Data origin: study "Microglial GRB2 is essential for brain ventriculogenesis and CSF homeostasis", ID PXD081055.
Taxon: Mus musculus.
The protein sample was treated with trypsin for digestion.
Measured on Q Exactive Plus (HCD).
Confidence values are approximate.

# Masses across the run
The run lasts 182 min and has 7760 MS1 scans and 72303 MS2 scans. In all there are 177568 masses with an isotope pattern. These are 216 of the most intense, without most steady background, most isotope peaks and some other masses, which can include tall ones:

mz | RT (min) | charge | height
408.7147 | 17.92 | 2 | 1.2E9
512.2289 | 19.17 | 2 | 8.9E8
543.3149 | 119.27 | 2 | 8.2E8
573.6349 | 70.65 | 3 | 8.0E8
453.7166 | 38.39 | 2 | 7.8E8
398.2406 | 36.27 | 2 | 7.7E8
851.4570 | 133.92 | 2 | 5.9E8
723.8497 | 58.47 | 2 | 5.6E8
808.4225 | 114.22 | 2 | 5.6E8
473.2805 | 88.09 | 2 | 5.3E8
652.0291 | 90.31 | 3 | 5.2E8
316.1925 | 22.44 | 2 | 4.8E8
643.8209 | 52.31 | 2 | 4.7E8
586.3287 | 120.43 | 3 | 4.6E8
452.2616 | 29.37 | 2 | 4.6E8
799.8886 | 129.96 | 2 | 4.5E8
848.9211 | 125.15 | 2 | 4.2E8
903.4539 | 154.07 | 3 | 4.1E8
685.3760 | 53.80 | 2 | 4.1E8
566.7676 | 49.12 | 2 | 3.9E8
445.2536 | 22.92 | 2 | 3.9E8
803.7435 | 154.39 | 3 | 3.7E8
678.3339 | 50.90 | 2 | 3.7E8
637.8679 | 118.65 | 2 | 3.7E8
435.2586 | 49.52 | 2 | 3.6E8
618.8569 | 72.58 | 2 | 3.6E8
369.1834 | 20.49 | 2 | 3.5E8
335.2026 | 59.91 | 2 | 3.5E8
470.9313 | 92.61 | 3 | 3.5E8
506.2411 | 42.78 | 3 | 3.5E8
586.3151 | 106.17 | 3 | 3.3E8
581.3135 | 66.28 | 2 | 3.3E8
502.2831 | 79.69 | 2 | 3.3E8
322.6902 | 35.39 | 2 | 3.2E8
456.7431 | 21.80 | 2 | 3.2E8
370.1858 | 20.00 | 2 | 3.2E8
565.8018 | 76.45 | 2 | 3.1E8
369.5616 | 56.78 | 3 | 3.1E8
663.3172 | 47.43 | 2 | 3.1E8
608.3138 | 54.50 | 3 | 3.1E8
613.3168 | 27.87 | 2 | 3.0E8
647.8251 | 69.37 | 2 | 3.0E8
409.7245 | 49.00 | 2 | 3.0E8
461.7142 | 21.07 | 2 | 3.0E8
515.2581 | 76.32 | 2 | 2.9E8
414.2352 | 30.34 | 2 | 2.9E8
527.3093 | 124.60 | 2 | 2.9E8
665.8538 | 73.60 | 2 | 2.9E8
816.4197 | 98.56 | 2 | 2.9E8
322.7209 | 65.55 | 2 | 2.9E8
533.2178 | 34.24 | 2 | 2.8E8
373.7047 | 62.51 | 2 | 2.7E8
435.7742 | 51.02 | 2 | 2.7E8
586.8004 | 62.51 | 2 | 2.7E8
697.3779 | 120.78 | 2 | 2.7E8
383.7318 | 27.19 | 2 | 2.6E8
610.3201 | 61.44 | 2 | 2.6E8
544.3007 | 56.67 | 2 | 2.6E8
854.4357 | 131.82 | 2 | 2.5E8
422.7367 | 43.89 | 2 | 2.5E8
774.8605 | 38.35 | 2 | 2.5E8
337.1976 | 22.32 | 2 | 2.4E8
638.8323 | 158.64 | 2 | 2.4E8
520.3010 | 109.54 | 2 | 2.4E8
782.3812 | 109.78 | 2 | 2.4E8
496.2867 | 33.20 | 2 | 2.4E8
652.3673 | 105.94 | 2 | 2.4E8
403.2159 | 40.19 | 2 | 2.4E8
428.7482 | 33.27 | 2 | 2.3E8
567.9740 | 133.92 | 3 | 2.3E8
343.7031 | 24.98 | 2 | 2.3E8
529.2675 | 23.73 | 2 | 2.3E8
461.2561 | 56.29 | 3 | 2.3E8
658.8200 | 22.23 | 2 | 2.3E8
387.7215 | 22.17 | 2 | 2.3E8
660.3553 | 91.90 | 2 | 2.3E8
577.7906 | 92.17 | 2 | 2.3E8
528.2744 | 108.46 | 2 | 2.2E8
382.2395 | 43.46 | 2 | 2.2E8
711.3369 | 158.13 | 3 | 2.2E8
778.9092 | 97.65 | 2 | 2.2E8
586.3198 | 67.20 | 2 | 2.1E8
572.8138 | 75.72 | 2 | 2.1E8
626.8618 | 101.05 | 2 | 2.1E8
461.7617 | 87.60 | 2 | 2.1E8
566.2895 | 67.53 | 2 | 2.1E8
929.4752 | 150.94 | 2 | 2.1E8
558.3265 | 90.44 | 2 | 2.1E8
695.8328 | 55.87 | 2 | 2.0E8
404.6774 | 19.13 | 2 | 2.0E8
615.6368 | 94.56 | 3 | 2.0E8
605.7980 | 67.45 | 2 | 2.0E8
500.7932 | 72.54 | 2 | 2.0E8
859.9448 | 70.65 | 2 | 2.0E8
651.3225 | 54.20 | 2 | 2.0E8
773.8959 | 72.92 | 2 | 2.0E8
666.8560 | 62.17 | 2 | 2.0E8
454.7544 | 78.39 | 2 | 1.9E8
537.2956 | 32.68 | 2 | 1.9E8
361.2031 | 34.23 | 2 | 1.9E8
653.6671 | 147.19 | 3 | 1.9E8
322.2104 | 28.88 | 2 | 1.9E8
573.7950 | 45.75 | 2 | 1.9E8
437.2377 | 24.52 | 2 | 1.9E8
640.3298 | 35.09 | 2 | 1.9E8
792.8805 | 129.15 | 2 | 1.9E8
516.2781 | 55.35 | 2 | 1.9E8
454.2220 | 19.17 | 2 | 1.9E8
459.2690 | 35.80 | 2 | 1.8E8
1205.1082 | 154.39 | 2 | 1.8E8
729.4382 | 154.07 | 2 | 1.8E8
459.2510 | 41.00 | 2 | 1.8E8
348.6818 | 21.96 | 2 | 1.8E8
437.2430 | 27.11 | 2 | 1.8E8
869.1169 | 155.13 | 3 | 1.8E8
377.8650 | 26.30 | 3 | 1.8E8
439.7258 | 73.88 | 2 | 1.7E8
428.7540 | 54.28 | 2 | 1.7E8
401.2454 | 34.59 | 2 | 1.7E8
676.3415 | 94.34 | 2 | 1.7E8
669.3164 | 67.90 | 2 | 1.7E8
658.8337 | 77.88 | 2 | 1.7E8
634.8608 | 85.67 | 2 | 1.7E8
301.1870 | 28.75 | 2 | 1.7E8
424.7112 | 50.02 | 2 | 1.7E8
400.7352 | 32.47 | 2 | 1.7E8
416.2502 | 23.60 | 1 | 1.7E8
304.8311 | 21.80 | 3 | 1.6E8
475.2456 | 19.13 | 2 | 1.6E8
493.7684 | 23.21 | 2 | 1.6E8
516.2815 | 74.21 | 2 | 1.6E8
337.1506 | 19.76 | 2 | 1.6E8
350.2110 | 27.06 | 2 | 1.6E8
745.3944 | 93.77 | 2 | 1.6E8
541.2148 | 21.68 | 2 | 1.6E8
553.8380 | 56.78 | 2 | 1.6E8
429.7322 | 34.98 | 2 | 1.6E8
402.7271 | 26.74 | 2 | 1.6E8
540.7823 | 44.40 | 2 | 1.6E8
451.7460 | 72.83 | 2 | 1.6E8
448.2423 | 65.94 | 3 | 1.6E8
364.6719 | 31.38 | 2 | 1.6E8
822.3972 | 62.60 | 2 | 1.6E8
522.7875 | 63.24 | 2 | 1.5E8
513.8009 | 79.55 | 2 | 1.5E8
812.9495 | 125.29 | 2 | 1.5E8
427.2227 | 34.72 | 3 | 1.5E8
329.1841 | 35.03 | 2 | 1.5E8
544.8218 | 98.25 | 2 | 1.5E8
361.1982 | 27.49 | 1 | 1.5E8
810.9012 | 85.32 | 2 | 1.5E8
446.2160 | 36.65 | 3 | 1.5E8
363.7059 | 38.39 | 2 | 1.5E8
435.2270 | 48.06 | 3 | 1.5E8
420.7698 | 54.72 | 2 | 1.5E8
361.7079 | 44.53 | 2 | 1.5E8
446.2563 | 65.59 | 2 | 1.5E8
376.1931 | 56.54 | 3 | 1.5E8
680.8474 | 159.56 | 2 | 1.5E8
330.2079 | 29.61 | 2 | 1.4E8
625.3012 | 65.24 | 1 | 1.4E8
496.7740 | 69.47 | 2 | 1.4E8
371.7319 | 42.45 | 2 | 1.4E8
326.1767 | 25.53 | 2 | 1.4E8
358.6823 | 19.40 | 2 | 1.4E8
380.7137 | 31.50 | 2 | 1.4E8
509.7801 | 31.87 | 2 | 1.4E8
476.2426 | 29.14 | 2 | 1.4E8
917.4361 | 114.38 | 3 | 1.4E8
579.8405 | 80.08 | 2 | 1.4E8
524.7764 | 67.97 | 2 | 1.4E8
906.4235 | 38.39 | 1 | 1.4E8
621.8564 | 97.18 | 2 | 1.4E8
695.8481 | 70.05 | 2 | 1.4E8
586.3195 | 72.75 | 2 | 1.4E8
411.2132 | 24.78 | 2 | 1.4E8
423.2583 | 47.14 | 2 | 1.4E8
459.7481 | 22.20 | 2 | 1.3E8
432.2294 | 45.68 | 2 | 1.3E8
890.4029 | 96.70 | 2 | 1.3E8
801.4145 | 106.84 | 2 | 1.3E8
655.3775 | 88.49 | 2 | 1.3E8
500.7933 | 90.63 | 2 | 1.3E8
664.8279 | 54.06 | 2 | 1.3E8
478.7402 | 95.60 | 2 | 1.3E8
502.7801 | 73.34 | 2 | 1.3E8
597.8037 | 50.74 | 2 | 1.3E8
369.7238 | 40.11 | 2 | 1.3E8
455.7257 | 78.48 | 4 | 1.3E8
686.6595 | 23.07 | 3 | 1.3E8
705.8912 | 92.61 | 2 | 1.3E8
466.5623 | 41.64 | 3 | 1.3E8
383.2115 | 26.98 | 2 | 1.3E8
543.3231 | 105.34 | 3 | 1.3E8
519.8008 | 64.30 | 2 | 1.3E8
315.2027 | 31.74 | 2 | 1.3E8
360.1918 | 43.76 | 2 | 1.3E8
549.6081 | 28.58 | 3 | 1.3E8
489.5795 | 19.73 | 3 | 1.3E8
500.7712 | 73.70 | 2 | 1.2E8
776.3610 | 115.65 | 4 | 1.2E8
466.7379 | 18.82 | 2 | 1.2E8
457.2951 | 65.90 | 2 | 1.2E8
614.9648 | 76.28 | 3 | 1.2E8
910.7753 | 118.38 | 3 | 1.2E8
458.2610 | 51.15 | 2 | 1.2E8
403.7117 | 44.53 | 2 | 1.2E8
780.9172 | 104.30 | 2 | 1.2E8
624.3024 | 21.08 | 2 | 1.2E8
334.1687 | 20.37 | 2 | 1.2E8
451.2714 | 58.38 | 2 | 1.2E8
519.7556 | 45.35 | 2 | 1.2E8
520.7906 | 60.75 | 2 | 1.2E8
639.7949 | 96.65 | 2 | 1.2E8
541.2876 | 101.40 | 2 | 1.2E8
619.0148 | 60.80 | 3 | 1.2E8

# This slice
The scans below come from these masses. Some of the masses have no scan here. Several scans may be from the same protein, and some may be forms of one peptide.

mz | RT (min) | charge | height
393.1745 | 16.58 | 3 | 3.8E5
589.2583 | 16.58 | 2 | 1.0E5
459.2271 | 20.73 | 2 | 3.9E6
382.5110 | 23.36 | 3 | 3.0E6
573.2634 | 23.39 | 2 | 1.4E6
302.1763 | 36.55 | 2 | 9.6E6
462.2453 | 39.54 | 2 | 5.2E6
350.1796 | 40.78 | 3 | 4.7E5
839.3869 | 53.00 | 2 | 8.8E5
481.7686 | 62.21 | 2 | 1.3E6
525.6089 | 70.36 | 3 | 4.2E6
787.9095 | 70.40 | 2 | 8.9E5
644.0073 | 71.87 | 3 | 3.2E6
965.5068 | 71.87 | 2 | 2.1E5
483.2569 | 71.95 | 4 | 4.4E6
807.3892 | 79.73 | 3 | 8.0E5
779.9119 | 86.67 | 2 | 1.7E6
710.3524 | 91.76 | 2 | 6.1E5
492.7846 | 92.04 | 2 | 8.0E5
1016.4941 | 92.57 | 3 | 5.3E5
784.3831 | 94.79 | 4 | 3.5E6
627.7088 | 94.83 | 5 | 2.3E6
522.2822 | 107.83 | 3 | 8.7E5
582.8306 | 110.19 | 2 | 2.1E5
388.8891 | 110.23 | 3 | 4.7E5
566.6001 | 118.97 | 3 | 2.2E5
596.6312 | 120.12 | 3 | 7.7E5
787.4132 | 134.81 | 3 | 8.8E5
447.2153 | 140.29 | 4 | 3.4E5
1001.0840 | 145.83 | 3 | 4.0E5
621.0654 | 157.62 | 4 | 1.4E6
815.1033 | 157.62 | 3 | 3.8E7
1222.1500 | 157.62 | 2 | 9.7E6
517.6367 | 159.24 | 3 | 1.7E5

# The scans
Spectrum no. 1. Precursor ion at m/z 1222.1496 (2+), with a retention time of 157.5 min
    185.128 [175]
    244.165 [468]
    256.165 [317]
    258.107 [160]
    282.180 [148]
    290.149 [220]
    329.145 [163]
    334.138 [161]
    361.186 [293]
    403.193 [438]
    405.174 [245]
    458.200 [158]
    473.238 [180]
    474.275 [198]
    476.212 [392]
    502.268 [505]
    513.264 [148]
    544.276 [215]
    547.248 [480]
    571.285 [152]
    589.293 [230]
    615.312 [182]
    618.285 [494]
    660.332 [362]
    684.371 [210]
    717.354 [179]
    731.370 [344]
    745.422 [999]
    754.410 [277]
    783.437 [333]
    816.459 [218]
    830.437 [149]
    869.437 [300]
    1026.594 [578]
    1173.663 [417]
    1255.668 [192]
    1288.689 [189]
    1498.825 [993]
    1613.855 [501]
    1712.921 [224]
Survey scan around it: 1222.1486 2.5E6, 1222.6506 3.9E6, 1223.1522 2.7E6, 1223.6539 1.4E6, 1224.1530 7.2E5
Sequences that fit:
1. IAAFADAAVDPIDFPLAPAYAVPK (confidence 99%)
Peak annotations:
185.128,b2
244.165,y2
256.165,b3
258.107,int. ADA
282.180,int. PLA
290.149,int. AAF
329.145,int. ADAA
334.138,int. FAD
361.186,int. AAFA
403.193,int. APAY
405.174,int. AFAD
473.238,int. PIDF
502.268,int. PAYAV
571.285,b6-H2O
589.293,b6
660.332,b7
731.370,b8
745.422,y7
816.459,y8
830.437,b9
1026.594,y10
1173.663,y11
1288.689,y12
1498.825,y14
1613.855,y15
1712.921,y16

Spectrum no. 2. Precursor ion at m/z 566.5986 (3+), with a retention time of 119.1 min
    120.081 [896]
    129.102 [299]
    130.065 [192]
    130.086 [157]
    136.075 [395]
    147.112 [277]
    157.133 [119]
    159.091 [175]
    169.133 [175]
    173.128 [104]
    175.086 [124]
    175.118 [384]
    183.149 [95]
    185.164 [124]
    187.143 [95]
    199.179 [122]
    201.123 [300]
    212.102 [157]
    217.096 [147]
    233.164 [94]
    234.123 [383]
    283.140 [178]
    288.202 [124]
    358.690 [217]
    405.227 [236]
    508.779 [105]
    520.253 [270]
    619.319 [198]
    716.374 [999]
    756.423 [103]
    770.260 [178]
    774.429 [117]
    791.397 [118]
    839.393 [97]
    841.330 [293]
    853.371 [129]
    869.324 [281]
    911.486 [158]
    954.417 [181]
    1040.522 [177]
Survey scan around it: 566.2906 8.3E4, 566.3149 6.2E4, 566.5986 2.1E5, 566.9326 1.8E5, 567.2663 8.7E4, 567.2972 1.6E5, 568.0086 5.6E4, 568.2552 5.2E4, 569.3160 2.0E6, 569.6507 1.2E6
Sequences that fit:
1. GAEEMETVIPVDVMR and a sodium ion in place of a proton (+21.982 Da), position not fixed by the fragments (confidence 90%)
Peak annotations:
175.118,y1
358.690,y6(2+)
405.227,y3
520.253,y4
619.319,y5
716.374,y6
770.260,b7
841.330,a8
869.324,b8

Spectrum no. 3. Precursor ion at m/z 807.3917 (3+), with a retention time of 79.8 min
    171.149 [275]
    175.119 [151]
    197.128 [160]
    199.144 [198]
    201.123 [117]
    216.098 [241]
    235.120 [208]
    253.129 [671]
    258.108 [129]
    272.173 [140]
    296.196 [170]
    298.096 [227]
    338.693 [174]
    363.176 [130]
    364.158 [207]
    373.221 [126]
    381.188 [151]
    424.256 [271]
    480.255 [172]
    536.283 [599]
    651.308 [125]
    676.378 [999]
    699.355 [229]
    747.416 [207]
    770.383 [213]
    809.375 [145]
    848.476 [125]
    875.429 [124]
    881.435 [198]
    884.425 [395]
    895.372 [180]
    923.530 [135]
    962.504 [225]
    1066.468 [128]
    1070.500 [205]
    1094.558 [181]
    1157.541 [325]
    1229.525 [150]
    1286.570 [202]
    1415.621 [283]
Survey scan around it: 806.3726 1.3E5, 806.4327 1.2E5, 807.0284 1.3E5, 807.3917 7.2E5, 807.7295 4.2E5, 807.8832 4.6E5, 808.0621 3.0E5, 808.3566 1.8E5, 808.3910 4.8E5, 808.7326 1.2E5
Sequences that fit:
1. SSSQEQSLEQGPSLNTAPVVQPH (confidence 90%)
Peak annotations:
235.120,y2-H2O
253.129,y2
296.196,int. PVV
338.693,y6(2+)
363.176,y3-H2O
364.158,y3-NH3
381.188,y3
424.256,int. PVVQ
480.255,y4
676.378,y6
747.416,y7
962.504,y9

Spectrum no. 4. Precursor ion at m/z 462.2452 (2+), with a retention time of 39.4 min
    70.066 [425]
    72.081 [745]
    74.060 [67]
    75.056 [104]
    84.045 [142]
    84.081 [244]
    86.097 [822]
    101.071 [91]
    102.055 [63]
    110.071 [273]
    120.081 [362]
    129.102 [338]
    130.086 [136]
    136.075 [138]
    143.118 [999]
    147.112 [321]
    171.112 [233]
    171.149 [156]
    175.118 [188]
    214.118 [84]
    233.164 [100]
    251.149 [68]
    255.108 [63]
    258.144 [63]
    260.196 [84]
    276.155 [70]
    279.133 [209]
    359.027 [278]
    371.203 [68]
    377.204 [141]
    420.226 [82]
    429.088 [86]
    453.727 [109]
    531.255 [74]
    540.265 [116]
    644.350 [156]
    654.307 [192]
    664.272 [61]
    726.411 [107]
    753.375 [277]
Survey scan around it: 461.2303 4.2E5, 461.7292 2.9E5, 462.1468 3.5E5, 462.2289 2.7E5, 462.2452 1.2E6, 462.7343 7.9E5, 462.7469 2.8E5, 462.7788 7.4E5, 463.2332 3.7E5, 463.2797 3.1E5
Sequences that fit:
1. GIVNYTEK (confidence 99%)
Peak annotations:
72.081,Imm-V
74.060,Imm-T
84.045,Imm-E-H2O
84.081,Imm-K-NH3
86.097,Imm-L/I
102.055,Imm-E
129.102,y1-H2O
130.086,y1-NH3
136.075,Imm-Y
143.118,a2
147.112,y1
171.112,b2
214.118,int. VN
258.144,y2-H2O
276.155,y2
377.204,y3
453.727,p-NH3(2+)
540.265,y4
654.307,y5
753.375,y6

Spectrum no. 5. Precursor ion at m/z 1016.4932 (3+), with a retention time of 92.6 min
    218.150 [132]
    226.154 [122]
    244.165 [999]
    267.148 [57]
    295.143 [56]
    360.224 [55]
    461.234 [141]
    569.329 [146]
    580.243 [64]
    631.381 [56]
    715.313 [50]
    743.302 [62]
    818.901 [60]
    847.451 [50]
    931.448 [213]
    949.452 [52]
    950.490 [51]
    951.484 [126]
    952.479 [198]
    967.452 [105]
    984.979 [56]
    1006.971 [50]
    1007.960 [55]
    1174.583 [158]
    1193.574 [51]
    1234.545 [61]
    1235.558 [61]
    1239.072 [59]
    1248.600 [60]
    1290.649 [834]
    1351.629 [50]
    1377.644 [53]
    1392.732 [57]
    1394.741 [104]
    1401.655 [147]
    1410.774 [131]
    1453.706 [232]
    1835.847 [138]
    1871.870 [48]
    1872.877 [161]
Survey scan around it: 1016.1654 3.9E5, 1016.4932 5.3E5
Sequences that fit:
1. TVNSSAAAQHPEYLVSTDPEHLEPIDPK via the M+2 peak (confidence 65%)
2. none of these (confidence 35%)
Peak annotations:
226.154,y2-H2O
244.165,y2
569.329,y5
949.452,b10-H2O
967.452,b10
984.979,b19(2+)
1174.583,b22(2+)
1193.574,b12
1239.072,b23(2+)
1401.655,b26(2+)
1871.870,b18
1872.877,b18 isotope

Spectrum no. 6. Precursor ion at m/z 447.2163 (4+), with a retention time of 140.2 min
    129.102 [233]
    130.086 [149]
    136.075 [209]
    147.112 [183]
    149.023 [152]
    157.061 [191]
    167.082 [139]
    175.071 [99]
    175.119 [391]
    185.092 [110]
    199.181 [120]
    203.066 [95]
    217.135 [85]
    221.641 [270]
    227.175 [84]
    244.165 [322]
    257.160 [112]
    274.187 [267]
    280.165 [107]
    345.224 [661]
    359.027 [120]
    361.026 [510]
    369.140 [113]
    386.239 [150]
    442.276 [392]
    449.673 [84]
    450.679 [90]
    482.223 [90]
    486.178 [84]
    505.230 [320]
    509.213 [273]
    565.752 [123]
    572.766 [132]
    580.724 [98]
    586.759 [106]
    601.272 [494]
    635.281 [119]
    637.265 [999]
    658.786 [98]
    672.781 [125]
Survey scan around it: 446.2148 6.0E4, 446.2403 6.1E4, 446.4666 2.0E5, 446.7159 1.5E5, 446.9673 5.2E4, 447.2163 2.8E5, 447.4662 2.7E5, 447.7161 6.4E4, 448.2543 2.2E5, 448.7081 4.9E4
Sequences that fit:
1. LELFLPEEYPMAAPK with a calcium ion in place of two protons (+37.947 Da) (unlocalised) (confidence 40%)
2. none of these (confidence 60%)
Peak annotations:
129.102,y1-H2O
130.086,y1-NH3
136.075,Imm-Y
147.112,y1
244.165,y2
386.239,y4

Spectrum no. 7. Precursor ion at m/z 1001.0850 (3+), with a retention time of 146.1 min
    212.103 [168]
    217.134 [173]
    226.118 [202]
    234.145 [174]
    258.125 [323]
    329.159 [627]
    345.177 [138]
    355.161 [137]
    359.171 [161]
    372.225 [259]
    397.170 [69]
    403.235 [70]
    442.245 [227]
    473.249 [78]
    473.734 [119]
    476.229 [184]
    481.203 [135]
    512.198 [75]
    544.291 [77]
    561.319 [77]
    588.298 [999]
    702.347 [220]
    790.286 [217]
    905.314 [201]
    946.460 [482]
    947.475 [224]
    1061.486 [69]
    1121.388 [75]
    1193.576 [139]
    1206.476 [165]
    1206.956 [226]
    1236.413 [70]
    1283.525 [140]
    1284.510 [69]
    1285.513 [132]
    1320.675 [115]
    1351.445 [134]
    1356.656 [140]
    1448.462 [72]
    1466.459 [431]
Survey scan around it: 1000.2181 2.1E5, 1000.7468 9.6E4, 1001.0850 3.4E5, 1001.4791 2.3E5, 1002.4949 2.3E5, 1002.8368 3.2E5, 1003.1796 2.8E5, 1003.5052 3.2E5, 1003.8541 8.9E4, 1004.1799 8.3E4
Sequences that fit:
1. AWALFPPSDDYDDTDDDDPFNPQESK via the M+1 peak (confidence 90%)
Peak annotations:
212.103,int. NP
226.118,int. PQ
234.145,y2
258.125,b2
329.159,b3
345.177,y3-H2O
355.161,int. PQE
359.171,int. PFN
397.170,int. PPSD
442.245,b4
473.734,y8(2+)
512.198,int. PPSDD
588.298,y5
702.347,y6
946.460,y8
1061.486,y9
1206.476,y21(2+)

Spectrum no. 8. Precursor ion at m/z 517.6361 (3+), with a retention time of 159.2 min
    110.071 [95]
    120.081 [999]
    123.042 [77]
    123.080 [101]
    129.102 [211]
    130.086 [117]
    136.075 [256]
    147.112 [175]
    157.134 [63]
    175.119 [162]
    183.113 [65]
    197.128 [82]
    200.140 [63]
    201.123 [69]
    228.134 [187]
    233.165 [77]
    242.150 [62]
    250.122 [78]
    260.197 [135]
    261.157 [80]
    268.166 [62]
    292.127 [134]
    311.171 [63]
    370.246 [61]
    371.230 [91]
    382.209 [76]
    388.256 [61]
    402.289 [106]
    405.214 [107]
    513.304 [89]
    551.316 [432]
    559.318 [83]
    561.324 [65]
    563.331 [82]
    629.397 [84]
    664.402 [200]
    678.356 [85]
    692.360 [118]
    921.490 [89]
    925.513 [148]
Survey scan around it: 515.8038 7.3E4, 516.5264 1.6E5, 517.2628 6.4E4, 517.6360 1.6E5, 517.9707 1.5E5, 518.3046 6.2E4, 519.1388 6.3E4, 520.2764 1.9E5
Sequences that fit:
1. LNLTALGGFLYQLK (confidence 99%)
Peak annotations:
120.081,Imm-F
129.102,y1-H2O
130.086,y1-NH3
136.075,Imm-Y
147.112,y1
200.140,a2
228.134,b2
233.165,int. FL-CO
242.150,int. QL
260.197,y2
261.157,int. FL
292.127,int. YQ
370.246,y3-H2O
371.230,y3-NH3
388.256,y3
405.214,int. LYQ
513.304,b5
551.316,y4
664.402,y5
925.513,y8

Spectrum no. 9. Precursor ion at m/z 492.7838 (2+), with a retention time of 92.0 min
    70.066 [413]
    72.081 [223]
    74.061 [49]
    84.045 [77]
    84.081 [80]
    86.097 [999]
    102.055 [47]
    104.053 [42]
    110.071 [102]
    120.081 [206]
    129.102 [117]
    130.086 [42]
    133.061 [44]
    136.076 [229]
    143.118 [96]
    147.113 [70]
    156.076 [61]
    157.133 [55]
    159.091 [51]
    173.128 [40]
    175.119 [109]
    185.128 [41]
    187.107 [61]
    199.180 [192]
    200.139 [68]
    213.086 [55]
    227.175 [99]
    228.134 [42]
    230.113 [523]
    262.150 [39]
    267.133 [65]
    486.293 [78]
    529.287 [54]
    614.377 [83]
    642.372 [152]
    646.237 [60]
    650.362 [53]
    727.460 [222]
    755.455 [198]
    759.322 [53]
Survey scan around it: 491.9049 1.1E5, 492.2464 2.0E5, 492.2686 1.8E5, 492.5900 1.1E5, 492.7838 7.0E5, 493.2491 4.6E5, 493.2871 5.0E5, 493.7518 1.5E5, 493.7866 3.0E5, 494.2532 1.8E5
Sequences that fit:
1. RPFQLLPN (confidence 98%)
Peak annotations:
70.066,Imm-P
84.045,Imm-Q-NH3
86.097,Imm-L/I
120.081,Imm-F
133.061,y1
199.180,int. LL-CO
213.086,y2-NH3
227.175,int. LL
230.113,y2
529.287,b4
614.377,a5
642.372,b5
727.460,a6
755.455,b6

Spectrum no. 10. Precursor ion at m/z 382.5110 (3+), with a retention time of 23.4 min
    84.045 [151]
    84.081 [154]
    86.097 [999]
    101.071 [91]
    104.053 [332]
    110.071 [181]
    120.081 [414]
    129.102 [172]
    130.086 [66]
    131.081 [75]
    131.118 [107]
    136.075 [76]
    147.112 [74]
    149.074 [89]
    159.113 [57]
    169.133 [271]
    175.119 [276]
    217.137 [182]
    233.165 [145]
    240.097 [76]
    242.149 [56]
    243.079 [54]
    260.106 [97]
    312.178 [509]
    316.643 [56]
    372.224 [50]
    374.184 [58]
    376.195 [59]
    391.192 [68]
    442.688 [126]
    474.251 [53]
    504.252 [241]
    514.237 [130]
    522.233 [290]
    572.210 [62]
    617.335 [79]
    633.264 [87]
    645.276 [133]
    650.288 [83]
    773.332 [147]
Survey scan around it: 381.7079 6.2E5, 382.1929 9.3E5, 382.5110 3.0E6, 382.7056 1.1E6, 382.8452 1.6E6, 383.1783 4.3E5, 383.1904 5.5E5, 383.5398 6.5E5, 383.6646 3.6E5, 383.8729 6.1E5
Sequences that fit:
1. IMQQMSDHR (confidence 99%)
Peak annotations:
84.045,Imm-Q-NH3
86.097,Imm-L/I
101.071,Imm-Q
104.053,Imm-M
110.071,Imm-H
175.119,y1
217.137,a2
260.106,int. MQ
312.178,y2
442.688,y7-NH3(2+)
514.237,y4
645.276,y5
773.332,y6

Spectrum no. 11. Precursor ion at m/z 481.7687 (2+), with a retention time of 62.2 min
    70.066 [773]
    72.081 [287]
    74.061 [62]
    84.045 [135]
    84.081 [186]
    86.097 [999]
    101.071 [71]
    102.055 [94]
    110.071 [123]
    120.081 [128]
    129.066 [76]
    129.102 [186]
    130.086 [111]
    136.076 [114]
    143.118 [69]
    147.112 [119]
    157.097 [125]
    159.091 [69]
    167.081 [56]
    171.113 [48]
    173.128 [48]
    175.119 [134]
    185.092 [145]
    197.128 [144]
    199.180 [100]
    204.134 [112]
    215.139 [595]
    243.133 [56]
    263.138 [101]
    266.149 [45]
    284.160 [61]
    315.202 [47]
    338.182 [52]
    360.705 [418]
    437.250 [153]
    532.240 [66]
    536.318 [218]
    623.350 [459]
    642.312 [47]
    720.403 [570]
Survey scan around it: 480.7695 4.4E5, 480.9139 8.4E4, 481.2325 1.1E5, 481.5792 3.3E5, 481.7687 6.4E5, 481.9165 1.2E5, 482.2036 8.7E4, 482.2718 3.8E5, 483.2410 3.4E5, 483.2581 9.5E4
Sequences that fit:
1. EIPSVVYR (confidence 99%)
Peak annotations:
70.066,Imm-P
72.081,Imm-V
84.045,Imm-E-H2O
86.097,Imm-L/I
102.055,a1
136.076,Imm-Y
157.097,int. PS-CO
167.081,int. PS-H2O
175.119,y1
185.092,int. PS
215.139,a2
243.133,b2
263.138,int. VY
266.149,int. PSV-H2O
284.160,int. PSV
338.182,y2
360.705,y6(2+)
437.250,y3
536.318,y4
623.350,y5
720.403,y6

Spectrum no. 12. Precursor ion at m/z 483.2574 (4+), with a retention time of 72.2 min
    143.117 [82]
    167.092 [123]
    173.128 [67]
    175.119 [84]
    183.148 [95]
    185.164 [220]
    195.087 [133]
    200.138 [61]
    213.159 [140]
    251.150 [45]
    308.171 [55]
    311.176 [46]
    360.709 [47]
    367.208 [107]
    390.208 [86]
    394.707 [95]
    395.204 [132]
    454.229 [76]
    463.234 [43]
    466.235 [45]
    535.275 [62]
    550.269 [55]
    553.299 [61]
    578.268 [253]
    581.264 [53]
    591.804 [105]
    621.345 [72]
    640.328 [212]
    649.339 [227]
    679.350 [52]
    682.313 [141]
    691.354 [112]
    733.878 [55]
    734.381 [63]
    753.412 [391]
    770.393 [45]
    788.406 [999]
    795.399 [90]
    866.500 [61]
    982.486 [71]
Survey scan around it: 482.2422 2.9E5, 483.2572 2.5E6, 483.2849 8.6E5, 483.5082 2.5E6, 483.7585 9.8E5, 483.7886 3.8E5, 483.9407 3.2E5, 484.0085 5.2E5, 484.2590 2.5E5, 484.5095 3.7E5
Sequences that fit:
1. VNIHGGAVSLGHPIGMSGAR (confidence 99%)
Peak annotations:
167.092,int. HG-CO
175.119,y1
195.087,int. HG
251.150,int. IH
308.171,int. IHG
390.208,y4
394.707,y8(2+)
395.204,int. SLGH
454.229,y9-H2O(2+)
463.234,y9(2+)
535.275,y17(3+)
578.268,y6
591.804,y12(2+)
621.345,a7
649.339,b7
691.354,y7
733.878,y16(2+)
734.381,y16(2+) isotope
770.393,y8-H2O
788.406,y8
982.486,y10

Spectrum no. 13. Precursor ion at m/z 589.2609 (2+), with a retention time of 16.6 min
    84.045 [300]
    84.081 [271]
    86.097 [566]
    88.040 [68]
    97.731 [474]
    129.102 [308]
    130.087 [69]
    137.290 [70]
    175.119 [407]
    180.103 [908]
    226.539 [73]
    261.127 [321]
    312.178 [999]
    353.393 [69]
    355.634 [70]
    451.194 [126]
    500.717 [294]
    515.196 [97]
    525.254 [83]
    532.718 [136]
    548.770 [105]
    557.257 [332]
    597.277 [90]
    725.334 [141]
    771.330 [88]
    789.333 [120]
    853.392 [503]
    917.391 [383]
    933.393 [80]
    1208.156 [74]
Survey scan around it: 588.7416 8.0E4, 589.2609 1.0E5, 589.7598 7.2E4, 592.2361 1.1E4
Sequences that fit:
1. IM[Oxidation]QQM[Oxidation]SDHR (confidence 98%)
Peak annotations:
84.045,Imm-Q-NH3
86.097,Imm-L/I
88.040,Imm-D
175.119,y1
261.127,b2
312.178,y2
500.717,y8-CH4SO(2+)
532.718,y8(2+)
557.257,p-CH4SO(2+)
597.277,y5-CH4SO
725.334,y6-CH4SO
789.333,y6
853.392,y7-CH4SO
917.391,y7

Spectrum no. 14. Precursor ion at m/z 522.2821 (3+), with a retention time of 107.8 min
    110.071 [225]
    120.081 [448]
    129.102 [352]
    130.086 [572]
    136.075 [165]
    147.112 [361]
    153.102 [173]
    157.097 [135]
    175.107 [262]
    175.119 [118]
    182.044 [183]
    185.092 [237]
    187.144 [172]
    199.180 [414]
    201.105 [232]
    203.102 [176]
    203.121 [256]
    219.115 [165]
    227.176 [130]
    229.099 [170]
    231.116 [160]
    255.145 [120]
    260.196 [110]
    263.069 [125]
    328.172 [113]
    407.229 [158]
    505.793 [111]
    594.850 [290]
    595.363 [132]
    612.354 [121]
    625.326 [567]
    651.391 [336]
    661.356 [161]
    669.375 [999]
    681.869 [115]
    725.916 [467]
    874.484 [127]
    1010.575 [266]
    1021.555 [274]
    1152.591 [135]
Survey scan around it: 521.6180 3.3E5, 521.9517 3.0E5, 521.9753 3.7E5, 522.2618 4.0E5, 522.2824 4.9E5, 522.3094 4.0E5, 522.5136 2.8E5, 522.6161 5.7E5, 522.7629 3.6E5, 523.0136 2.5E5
Sequences that fit:
1. TTLPMFDKEELLK (confidence 99%)
Peak annotations:
120.081,Imm-F
129.102,y1-H2O
130.086,y1-NH3
147.112,y1
175.107,a2
185.092,b2-H2O
187.144,y3(2+)
203.102,b2
260.196,y2
625.326,y10(2+)
681.869,y11(2+)
874.484,y7
1021.555,y8
1152.591,y9

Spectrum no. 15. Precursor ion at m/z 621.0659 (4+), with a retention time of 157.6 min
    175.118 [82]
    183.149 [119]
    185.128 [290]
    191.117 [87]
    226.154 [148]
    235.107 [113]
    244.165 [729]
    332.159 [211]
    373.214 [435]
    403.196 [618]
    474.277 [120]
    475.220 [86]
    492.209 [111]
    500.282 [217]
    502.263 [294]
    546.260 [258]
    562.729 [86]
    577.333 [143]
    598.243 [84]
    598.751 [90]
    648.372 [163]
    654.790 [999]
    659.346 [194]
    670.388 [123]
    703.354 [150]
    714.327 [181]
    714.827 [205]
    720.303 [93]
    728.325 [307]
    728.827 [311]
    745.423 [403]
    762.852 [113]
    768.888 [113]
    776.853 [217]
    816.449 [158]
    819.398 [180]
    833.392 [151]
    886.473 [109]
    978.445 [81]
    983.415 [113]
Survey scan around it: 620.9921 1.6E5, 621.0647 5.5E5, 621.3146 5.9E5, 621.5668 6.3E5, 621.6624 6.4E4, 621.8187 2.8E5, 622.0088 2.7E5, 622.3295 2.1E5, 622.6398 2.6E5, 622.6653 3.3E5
Sequences that fit:
1. IAAFADAAVDPIDFPLAPAYAVPK with a calcium ion in place of two protons (+37.947 Da) (unlocalised) (confidence 40%)
2. none of these (confidence 60%)
Peak annotations:
185.128,b2
226.154,y2-H2O
244.165,y2
332.159,int. PAY
373.214,y7(2+)
403.196,int. APAY
502.263,int. PAYAV
577.333,y5
648.372,y6
745.423,y7
983.415,b10

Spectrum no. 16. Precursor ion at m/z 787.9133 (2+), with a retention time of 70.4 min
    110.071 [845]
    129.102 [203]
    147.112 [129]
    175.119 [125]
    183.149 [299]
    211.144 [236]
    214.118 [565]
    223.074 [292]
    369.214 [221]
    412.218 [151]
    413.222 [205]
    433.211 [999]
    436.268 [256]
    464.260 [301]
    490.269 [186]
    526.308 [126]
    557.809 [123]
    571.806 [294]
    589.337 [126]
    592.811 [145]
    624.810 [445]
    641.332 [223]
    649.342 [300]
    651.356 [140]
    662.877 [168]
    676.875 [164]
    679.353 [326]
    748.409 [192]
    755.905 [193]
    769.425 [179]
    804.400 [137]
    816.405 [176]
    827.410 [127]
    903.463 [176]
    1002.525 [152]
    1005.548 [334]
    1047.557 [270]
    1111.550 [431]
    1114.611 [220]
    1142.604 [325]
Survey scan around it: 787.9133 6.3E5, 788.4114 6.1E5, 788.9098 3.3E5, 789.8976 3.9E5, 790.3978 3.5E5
Against scan 12, this peptide measures about 355.19 Da lighter. Shared peaks include that scan's b7. Moved by the same mass: scan 12's y6 to 223.074 (y2 here), y8 to 433.211 (y4 here).
Sequences that fit:
1. VNIHGGAVSLGHPIGM[Oxidation] (confidence 99%)
Peak annotations:
110.071,Imm-H
183.149,int. PI-CO
211.144,int. PI
214.118,b2
223.074,y2
369.214,y4-CH4SO
433.211,y4
436.268,a4
464.260,b4
571.806,b12(2+)
592.811,y13-CH4SO(2+)
624.810,y13(2+)
649.342,b7
676.875,b14(2+)
748.409,b8
755.905,p-CH4SO(2+)
827.410,y8
1005.548,b11
1047.557,y12-CH4SO
1111.550,y12
1114.611,a12
1142.604,b12

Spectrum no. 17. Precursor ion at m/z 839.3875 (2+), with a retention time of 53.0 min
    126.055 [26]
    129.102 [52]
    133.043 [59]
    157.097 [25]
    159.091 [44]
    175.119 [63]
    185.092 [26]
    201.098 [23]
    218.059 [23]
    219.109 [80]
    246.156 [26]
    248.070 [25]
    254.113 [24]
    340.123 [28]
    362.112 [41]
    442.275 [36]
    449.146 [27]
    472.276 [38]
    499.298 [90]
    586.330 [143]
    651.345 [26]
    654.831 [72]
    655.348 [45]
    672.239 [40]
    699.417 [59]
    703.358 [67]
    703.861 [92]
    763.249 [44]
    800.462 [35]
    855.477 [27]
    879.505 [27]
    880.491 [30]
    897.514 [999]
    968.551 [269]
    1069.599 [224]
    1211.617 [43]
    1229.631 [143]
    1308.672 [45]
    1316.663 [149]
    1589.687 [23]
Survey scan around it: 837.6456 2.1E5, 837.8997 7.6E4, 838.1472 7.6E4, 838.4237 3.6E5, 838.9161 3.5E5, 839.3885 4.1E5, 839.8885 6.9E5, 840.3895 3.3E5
Sequences that fit:
1. GSGC[Carbamidomethyl]SC[Carbamidomethyl]TAPTLSGPVAR (confidence 99%)
Peak annotations:
133.043,Imm-C(cam)
175.119,y1
218.059,int. GC[Carbamidomethyl]
246.156,y2
248.070,int. C[Carbamidomethyl]S
362.112,b4
442.275,y4
449.146,b5
499.298,y5
586.330,y6
699.417,y7
763.249,b8-H2O
800.462,y8
879.505,y9-H2O
880.491,y9-NH3
897.514,y9
968.551,y10
1069.599,y11
1211.617,y12-H2O
1229.631,y12
1316.663,y13

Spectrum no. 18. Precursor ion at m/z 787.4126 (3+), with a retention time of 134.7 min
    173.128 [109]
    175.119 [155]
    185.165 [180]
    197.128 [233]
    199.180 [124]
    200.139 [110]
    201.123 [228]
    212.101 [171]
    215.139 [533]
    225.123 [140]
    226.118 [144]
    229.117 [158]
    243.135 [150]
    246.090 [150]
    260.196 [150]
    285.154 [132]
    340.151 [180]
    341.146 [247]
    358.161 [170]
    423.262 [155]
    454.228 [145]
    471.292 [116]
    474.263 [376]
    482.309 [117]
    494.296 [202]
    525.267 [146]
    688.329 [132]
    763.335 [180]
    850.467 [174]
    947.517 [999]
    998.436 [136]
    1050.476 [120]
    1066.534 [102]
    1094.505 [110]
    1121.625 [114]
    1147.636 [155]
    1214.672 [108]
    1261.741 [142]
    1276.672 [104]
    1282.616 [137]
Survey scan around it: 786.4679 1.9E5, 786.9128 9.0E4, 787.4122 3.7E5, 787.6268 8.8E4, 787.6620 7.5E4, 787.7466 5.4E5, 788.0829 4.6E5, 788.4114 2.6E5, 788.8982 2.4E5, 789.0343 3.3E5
Sequences that fit:
1. ELDLEENKLESLPNEIAYLK (confidence 90%)
Peak annotations:
173.128,int. SL-CO
201.123,int. SL
212.101,int. PN
215.139,a2
225.123,b2-H2O
229.117,int. LD
243.135,b2
260.196,y2
340.151,b3-H2O
341.146,int. PNE
358.161,b3
423.262,y3
454.228,int. LPNE
474.263,y8(2+)
494.296,y4
525.267,int. PNEIA
688.329,int. PNEIAY
850.467,y7
947.517,y8
1066.534,b9-H2O
1147.636,y10
1276.672,y11
1282.616,b11-H2O

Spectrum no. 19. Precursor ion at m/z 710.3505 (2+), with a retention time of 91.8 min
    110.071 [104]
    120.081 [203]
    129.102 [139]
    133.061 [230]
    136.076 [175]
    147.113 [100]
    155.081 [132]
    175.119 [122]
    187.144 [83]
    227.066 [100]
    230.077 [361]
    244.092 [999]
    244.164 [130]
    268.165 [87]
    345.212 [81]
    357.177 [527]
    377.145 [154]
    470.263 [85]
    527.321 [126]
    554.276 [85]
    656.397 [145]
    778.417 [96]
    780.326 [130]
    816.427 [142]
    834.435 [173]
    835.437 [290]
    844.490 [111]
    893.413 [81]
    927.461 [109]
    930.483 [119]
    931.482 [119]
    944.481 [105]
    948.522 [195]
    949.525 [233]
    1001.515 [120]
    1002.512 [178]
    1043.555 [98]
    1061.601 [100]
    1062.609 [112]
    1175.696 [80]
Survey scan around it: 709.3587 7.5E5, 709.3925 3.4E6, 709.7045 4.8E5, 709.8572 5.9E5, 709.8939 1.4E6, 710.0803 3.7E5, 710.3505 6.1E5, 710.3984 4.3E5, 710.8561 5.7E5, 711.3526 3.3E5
Sequences that fit:
1. DNFVQC[Carbamidomethyl]PVEALK (confidence 99%)
Peak annotations:
120.081,Imm-F
129.102,y1-H2O
147.113,y1
230.077,b2
377.145,b3
656.397,y6
816.427,y7
927.461,y8-NH3
944.481,y8
1043.555,y9

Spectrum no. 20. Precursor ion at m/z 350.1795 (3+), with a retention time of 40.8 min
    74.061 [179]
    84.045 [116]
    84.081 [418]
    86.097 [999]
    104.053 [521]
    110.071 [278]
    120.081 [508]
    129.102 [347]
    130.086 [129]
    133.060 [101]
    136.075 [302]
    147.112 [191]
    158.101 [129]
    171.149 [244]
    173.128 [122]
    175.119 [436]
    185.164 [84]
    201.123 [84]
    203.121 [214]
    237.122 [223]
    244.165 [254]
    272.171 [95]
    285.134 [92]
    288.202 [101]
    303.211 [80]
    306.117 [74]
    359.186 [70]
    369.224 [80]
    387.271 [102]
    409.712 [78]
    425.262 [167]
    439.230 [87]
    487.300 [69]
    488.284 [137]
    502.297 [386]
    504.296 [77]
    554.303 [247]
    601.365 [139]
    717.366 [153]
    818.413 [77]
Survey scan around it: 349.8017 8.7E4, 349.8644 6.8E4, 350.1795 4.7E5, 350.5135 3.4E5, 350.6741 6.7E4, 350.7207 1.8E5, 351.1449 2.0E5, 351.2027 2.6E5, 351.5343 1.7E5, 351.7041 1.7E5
Sequences that fit:
1. MVTYEHLR (confidence 99%)
Peak annotations:
74.061,Imm-T
84.045,Imm-E-H2O
86.097,Imm-L/I
104.053,Imm-M
110.071,Imm-H
136.075,Imm-Y
173.128,int. VT-CO
175.119,y1
201.123,int. VT
203.121,a2
288.202,y2
359.186,y5(2+)
409.712,y6(2+)
425.262,y3
554.303,y4
717.366,y5
818.413,y6

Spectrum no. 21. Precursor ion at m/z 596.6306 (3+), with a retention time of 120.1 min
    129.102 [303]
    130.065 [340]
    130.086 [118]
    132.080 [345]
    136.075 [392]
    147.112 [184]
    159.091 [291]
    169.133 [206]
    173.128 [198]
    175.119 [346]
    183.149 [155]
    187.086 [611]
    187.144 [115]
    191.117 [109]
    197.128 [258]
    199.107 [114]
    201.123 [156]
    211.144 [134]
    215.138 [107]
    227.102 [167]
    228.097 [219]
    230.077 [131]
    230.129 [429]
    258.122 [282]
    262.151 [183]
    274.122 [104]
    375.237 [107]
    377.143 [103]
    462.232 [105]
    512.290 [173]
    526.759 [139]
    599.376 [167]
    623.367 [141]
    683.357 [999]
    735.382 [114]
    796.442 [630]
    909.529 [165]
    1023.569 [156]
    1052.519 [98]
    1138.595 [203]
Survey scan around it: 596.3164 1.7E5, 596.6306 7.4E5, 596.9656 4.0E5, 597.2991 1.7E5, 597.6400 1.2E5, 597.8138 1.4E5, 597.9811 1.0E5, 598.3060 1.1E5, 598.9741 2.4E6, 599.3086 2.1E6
Sequences that fit:
1. AWSSAFDNLIGNHISR (confidence 99%)
Peak annotations:
159.091,Imm-W
173.128,int. IS-CO
175.119,y1
201.123,int. IS
230.077,int. DN
230.129,a2
258.122,b2
262.151,y2
375.237,y3
377.143,int. FDN
512.290,y4
683.357,y6
796.442,y7
909.529,y8
1023.569,y9
1138.595,y10

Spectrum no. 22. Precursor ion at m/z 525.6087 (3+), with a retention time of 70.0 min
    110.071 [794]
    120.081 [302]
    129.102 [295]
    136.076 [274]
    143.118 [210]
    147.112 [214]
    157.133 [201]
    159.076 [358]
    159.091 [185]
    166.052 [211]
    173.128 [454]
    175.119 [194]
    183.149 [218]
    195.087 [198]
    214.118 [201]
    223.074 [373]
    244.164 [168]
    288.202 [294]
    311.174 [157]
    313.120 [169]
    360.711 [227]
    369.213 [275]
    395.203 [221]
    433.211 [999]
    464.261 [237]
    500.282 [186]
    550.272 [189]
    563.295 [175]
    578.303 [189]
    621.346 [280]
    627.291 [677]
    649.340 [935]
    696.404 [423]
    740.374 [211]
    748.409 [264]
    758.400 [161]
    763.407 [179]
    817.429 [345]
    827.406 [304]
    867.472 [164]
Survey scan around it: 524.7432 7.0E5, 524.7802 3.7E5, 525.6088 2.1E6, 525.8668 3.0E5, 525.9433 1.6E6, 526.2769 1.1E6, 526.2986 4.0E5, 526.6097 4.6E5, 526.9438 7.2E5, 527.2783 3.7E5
Same neutral mass as scan 16, in a different charge state and at about the same time. The peaks in common include that scan's b2, b4, b7, b8, y2, y4 and y8.
Sequences that fit:
1. VNIHGGAVSLGHPIGM[Oxidation] (confidence 99%)
Peak annotations:
110.071,Imm-H
159.076,y2-CH4SO
166.052,y1
195.087,int. HG
214.118,b2
223.074,y2
369.213,y4-CH4SO
395.203,int. SLGH
433.211,y4
464.261,b4
563.295,b12-NH3(2+)
578.303,b6
621.346,a7
627.291,y6
649.340,b7
740.374,y7
748.409,b8
763.407,y8-CH4SO
817.429,b9-H2O
827.406,y8

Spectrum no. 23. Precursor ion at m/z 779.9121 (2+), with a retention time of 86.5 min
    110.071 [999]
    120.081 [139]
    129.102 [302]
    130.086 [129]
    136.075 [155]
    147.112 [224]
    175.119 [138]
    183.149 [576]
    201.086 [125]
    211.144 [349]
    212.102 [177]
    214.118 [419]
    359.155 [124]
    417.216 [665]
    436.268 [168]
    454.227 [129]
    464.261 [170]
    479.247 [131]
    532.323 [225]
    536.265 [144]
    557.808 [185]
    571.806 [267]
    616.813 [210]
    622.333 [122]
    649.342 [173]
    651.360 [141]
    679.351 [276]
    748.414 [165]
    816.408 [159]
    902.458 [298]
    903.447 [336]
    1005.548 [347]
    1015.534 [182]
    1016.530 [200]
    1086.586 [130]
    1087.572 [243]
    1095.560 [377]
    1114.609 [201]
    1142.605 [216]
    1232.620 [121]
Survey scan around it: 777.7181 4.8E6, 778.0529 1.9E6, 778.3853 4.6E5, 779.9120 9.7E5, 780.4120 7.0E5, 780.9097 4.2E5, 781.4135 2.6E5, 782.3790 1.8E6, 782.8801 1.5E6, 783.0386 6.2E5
Compared with scan 22, this peptide measures about 15.99 Da lighter. The peaks in common include that scan's b2, b4, b7 and b8. Moved by the same mass: that scan's y4 to 417.216.
Sequences that fit:
1. VNIHGGAVSLGHPIGM (confidence 90%)
Peak annotations:
110.071,Imm-H
183.149,int. PI-CO
211.144,int. PI
214.118,b2
417.216,y4
436.268,a4
464.261,b4
571.806,b12(2+)
616.813,y13(2+)
649.342,b7
748.414,b8
1005.548,b11
1095.560,y12
1114.609,a12
1142.605,b12
1232.620,y13

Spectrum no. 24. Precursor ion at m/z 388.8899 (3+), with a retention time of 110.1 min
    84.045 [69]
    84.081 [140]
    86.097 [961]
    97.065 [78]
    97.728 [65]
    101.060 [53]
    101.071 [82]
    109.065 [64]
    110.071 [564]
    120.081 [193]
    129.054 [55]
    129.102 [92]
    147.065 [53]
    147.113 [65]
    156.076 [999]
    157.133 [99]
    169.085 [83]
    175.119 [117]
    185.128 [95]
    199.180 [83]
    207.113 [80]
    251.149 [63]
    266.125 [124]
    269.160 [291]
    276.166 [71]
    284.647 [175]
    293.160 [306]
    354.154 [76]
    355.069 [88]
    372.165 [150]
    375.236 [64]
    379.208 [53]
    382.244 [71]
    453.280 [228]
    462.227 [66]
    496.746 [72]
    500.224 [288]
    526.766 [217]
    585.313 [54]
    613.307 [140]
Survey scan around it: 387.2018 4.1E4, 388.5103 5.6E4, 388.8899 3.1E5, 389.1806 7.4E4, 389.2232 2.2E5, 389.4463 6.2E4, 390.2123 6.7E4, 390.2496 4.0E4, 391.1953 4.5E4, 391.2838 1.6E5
Sequences that fit:
1. SFHQLVALLH (confidence 99%)
Peak annotations:
84.045,Imm-Q-NH3
86.097,Imm-L/I
101.071,Imm-Q
110.071,Imm-H
120.081,Imm-F
156.076,y1
157.133,int. AL-CO
185.128,int. AL
207.113,a2
251.149,y2-H2O
266.125,int. HQ
269.160,y2
354.154,b3-H2O
372.165,b3
379.208,int. HQL
382.244,y3
453.280,y4
500.224,b4
585.313,a5
613.307,b5

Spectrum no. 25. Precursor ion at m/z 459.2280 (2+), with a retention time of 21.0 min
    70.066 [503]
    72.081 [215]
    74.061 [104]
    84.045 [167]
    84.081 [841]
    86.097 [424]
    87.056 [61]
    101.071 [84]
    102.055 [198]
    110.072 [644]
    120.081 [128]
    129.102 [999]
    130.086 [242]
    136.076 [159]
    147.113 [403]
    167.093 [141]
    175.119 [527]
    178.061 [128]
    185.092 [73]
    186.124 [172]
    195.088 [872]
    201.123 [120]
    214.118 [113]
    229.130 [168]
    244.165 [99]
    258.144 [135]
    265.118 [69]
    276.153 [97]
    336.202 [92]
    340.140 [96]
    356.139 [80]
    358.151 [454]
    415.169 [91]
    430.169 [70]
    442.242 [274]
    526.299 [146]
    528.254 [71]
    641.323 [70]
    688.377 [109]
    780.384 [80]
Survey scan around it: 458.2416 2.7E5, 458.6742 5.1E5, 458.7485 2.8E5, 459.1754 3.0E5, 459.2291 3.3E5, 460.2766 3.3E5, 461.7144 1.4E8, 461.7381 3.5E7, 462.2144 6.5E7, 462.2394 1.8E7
Sequences that fit:
1. HGGYLNEK (confidence 98%)
Peak annotations:
84.045,Imm-E-H2O
84.081,Imm-K-NH3
86.097,Imm-L/I
87.056,Imm-N
102.055,Imm-E
110.072,Imm-H
129.102,y1-H2O
130.086,y1-NH3
136.076,Imm-Y
147.113,y1
167.093,a2
195.088,b2
258.144,y2-H2O
276.153,y2
415.169,b4
528.254,b5
780.384,y7

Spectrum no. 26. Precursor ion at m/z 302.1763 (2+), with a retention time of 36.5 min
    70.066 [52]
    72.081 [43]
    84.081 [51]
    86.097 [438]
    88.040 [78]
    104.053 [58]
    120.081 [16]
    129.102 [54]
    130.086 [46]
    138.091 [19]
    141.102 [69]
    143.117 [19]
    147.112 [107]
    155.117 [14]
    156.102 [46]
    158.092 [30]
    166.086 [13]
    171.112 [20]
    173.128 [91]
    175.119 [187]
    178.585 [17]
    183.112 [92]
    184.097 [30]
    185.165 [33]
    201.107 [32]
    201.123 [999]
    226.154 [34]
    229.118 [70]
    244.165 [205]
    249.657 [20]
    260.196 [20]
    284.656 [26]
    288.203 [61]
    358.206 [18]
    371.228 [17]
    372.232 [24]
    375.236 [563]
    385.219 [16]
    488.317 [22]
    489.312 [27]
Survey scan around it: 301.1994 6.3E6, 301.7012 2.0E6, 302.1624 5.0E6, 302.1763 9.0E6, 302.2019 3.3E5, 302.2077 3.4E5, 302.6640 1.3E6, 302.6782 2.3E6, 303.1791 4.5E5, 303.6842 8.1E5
Sequences that fit: unassigned

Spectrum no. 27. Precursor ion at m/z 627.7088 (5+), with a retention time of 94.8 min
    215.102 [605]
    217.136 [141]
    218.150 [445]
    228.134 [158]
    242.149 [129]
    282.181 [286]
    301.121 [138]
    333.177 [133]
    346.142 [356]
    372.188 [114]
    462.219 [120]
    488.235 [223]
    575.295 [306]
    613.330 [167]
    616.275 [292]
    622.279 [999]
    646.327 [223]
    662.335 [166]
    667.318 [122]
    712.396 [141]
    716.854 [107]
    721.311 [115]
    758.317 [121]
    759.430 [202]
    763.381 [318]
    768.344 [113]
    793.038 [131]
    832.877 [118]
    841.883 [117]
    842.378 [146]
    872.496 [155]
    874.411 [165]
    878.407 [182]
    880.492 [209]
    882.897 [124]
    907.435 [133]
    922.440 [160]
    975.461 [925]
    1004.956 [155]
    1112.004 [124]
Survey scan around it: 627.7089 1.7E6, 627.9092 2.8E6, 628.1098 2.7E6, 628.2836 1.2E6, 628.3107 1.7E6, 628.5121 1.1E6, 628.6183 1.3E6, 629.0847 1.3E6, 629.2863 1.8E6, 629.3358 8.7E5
Sequences that fit:
1. VTVAGLAGKDPVQCSRDVM[Oxidation]ICPDTSLEDAK (confidence 90%)
Peak annotations:
218.150,y2
228.134,int. VAG
242.149,int. AGL
282.181,b3-H2O
333.177,y3
372.188,int. AGKD
462.219,y4
488.235,y9(2+)
662.335,y6
763.381,y7
878.407,y8
975.461,y9
1112.004,y20(2+)

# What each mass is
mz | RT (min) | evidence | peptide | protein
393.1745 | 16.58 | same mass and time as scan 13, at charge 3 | IM[Oxidation]QQM[Oxidation]SDHR | Ddah1
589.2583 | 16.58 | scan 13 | IM[Oxidation]QQM[Oxidation]SDHR | Ddah1
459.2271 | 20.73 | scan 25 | HGGYLNEK | Sparcl1
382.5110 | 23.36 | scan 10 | IMQQMSDHR | Ddah1
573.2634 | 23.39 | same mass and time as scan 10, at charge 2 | IMQQMSDHR | Ddah1
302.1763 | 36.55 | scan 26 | unlabelled | -
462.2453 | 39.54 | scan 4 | GIVNYTEK | Prepl
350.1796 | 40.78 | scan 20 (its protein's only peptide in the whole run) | MVTYEHLR | Slc25a27 (rests on one peptide)
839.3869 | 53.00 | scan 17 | GSGC[Carbamidomethyl]SC[Carbamidomethyl]TAPTLSGPVAR | Arfgef3
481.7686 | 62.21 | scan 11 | EIPSVVYR | Shoc2
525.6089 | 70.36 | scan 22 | VNIHGGAVSLGHPIGM[Oxidation] | Acat1
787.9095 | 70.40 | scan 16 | VNIHGGAVSLGHPIGM[Oxidation] | Acat1
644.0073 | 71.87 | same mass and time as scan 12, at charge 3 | VNIHGGAVSLGHPIGMSGAR | Acat1
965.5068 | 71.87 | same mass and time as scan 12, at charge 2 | VNIHGGAVSLGHPIGMSGAR | Acat1
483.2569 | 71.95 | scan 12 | VNIHGGAVSLGHPIGMSGAR | Acat1
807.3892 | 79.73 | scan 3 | SSSQEQSLEQGPSLNTAPVVQPH | Arfgef3
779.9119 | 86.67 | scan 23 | VNIHGGAVSLGHPIGM | Acat1
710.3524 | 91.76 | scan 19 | DNFVQC[Carbamidomethyl]PVEALK | Noct
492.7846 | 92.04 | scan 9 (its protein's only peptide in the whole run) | RPFQLLPN | Agap3 (or a close relative) (rests on one peptide)
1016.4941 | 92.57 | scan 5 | TVNSSAAAQHPEYLVSTDPEHLEPIDPK via the M+2 peak (uncertain) | Noct, if the peptide is right
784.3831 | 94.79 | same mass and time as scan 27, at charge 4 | VTVAGLAGKDPVQCSRDVM[Oxidation]ICPDTSLEDAK | Park7
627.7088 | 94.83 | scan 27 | VTVAGLAGKDPVQCSRDVM[Oxidation]ICPDTSLEDAK | Park7
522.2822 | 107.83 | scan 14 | TTLPMFDKEELLK | Bcat1
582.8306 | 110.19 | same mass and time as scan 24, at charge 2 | SFHQLVALLH | Ttyh1
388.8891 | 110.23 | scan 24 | SFHQLVALLH | Ttyh1
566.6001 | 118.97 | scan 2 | GAEEMETVIPVDVMR + a sodium ion in place of a proton (+21.982 Da) (site open) | Park7
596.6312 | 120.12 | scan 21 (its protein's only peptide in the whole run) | AWSSAFDNLIGNHISR | Slc7a3 (rests on one peptide)
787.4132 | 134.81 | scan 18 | ELDLEENKLESLPNEIAYLK | Shoc2
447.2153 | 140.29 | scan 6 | LELFLPEEYPMAAPK with a calcium ion in place of two protons (+37.947 Da); the site is not settled (only a guess) | Ube2n, if the peptide is right
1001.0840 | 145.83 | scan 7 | AWALFPPSDDYDDTDDDDPFNPQESK via the M+1 peak | Ttyh1
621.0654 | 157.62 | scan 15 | IAAFADAAVDPIDFPLAPAYAVPK + a calcium ion in place of two protons (+37.947 Da) (site open) (only a guess) | Acat1, if the peptide is right
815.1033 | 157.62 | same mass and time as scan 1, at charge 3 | IAAFADAAVDPIDFPLAPAYAVPK | Acat1
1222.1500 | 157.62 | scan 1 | IAAFADAAVDPIDFPLAPAYAVPK | Acat1
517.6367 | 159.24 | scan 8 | LNLTALGGFLYQLK | Arfgef3

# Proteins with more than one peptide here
- Scans 1, 12, 16, 22 and 23: 3 peptides of Acetyl-CoA acetyltransferase, mitochondrial (Acat1, Q8QZT1). These scans cover residues 309-332 and 371-390 of its 424 residues. Scan 15 may belong here too.
- Scans 2 and 27: 2 peptides of Parkinson disease protein 7 homolog (Park7, Q99LX0). These scans cover residues 13-27 and 33-62 of its 189 residues.
- Scans 3, 8 and 17: 3 peptides of Brefeldin A-inhibited guanine nucleotide-exchange protein 3 (Arfgef3, Q3UGY8). These scans cover residues 304-320, 1056-1078 and 1127-1140 of its 2170 residues.
- Scans 7 and 24: 2 peptides of Protein tweety homolog 1 (Ttyh1, Q9D3A9). These scans cover residues 360-369 and 416-441 of its 450 residues.
- Scans 11 and 18: 2 peptides of Leucine-rich repeat protein SHOC-2 (Shoc2, O88520). These scans cover residues 183-190 and 452-471 of its 582 residues.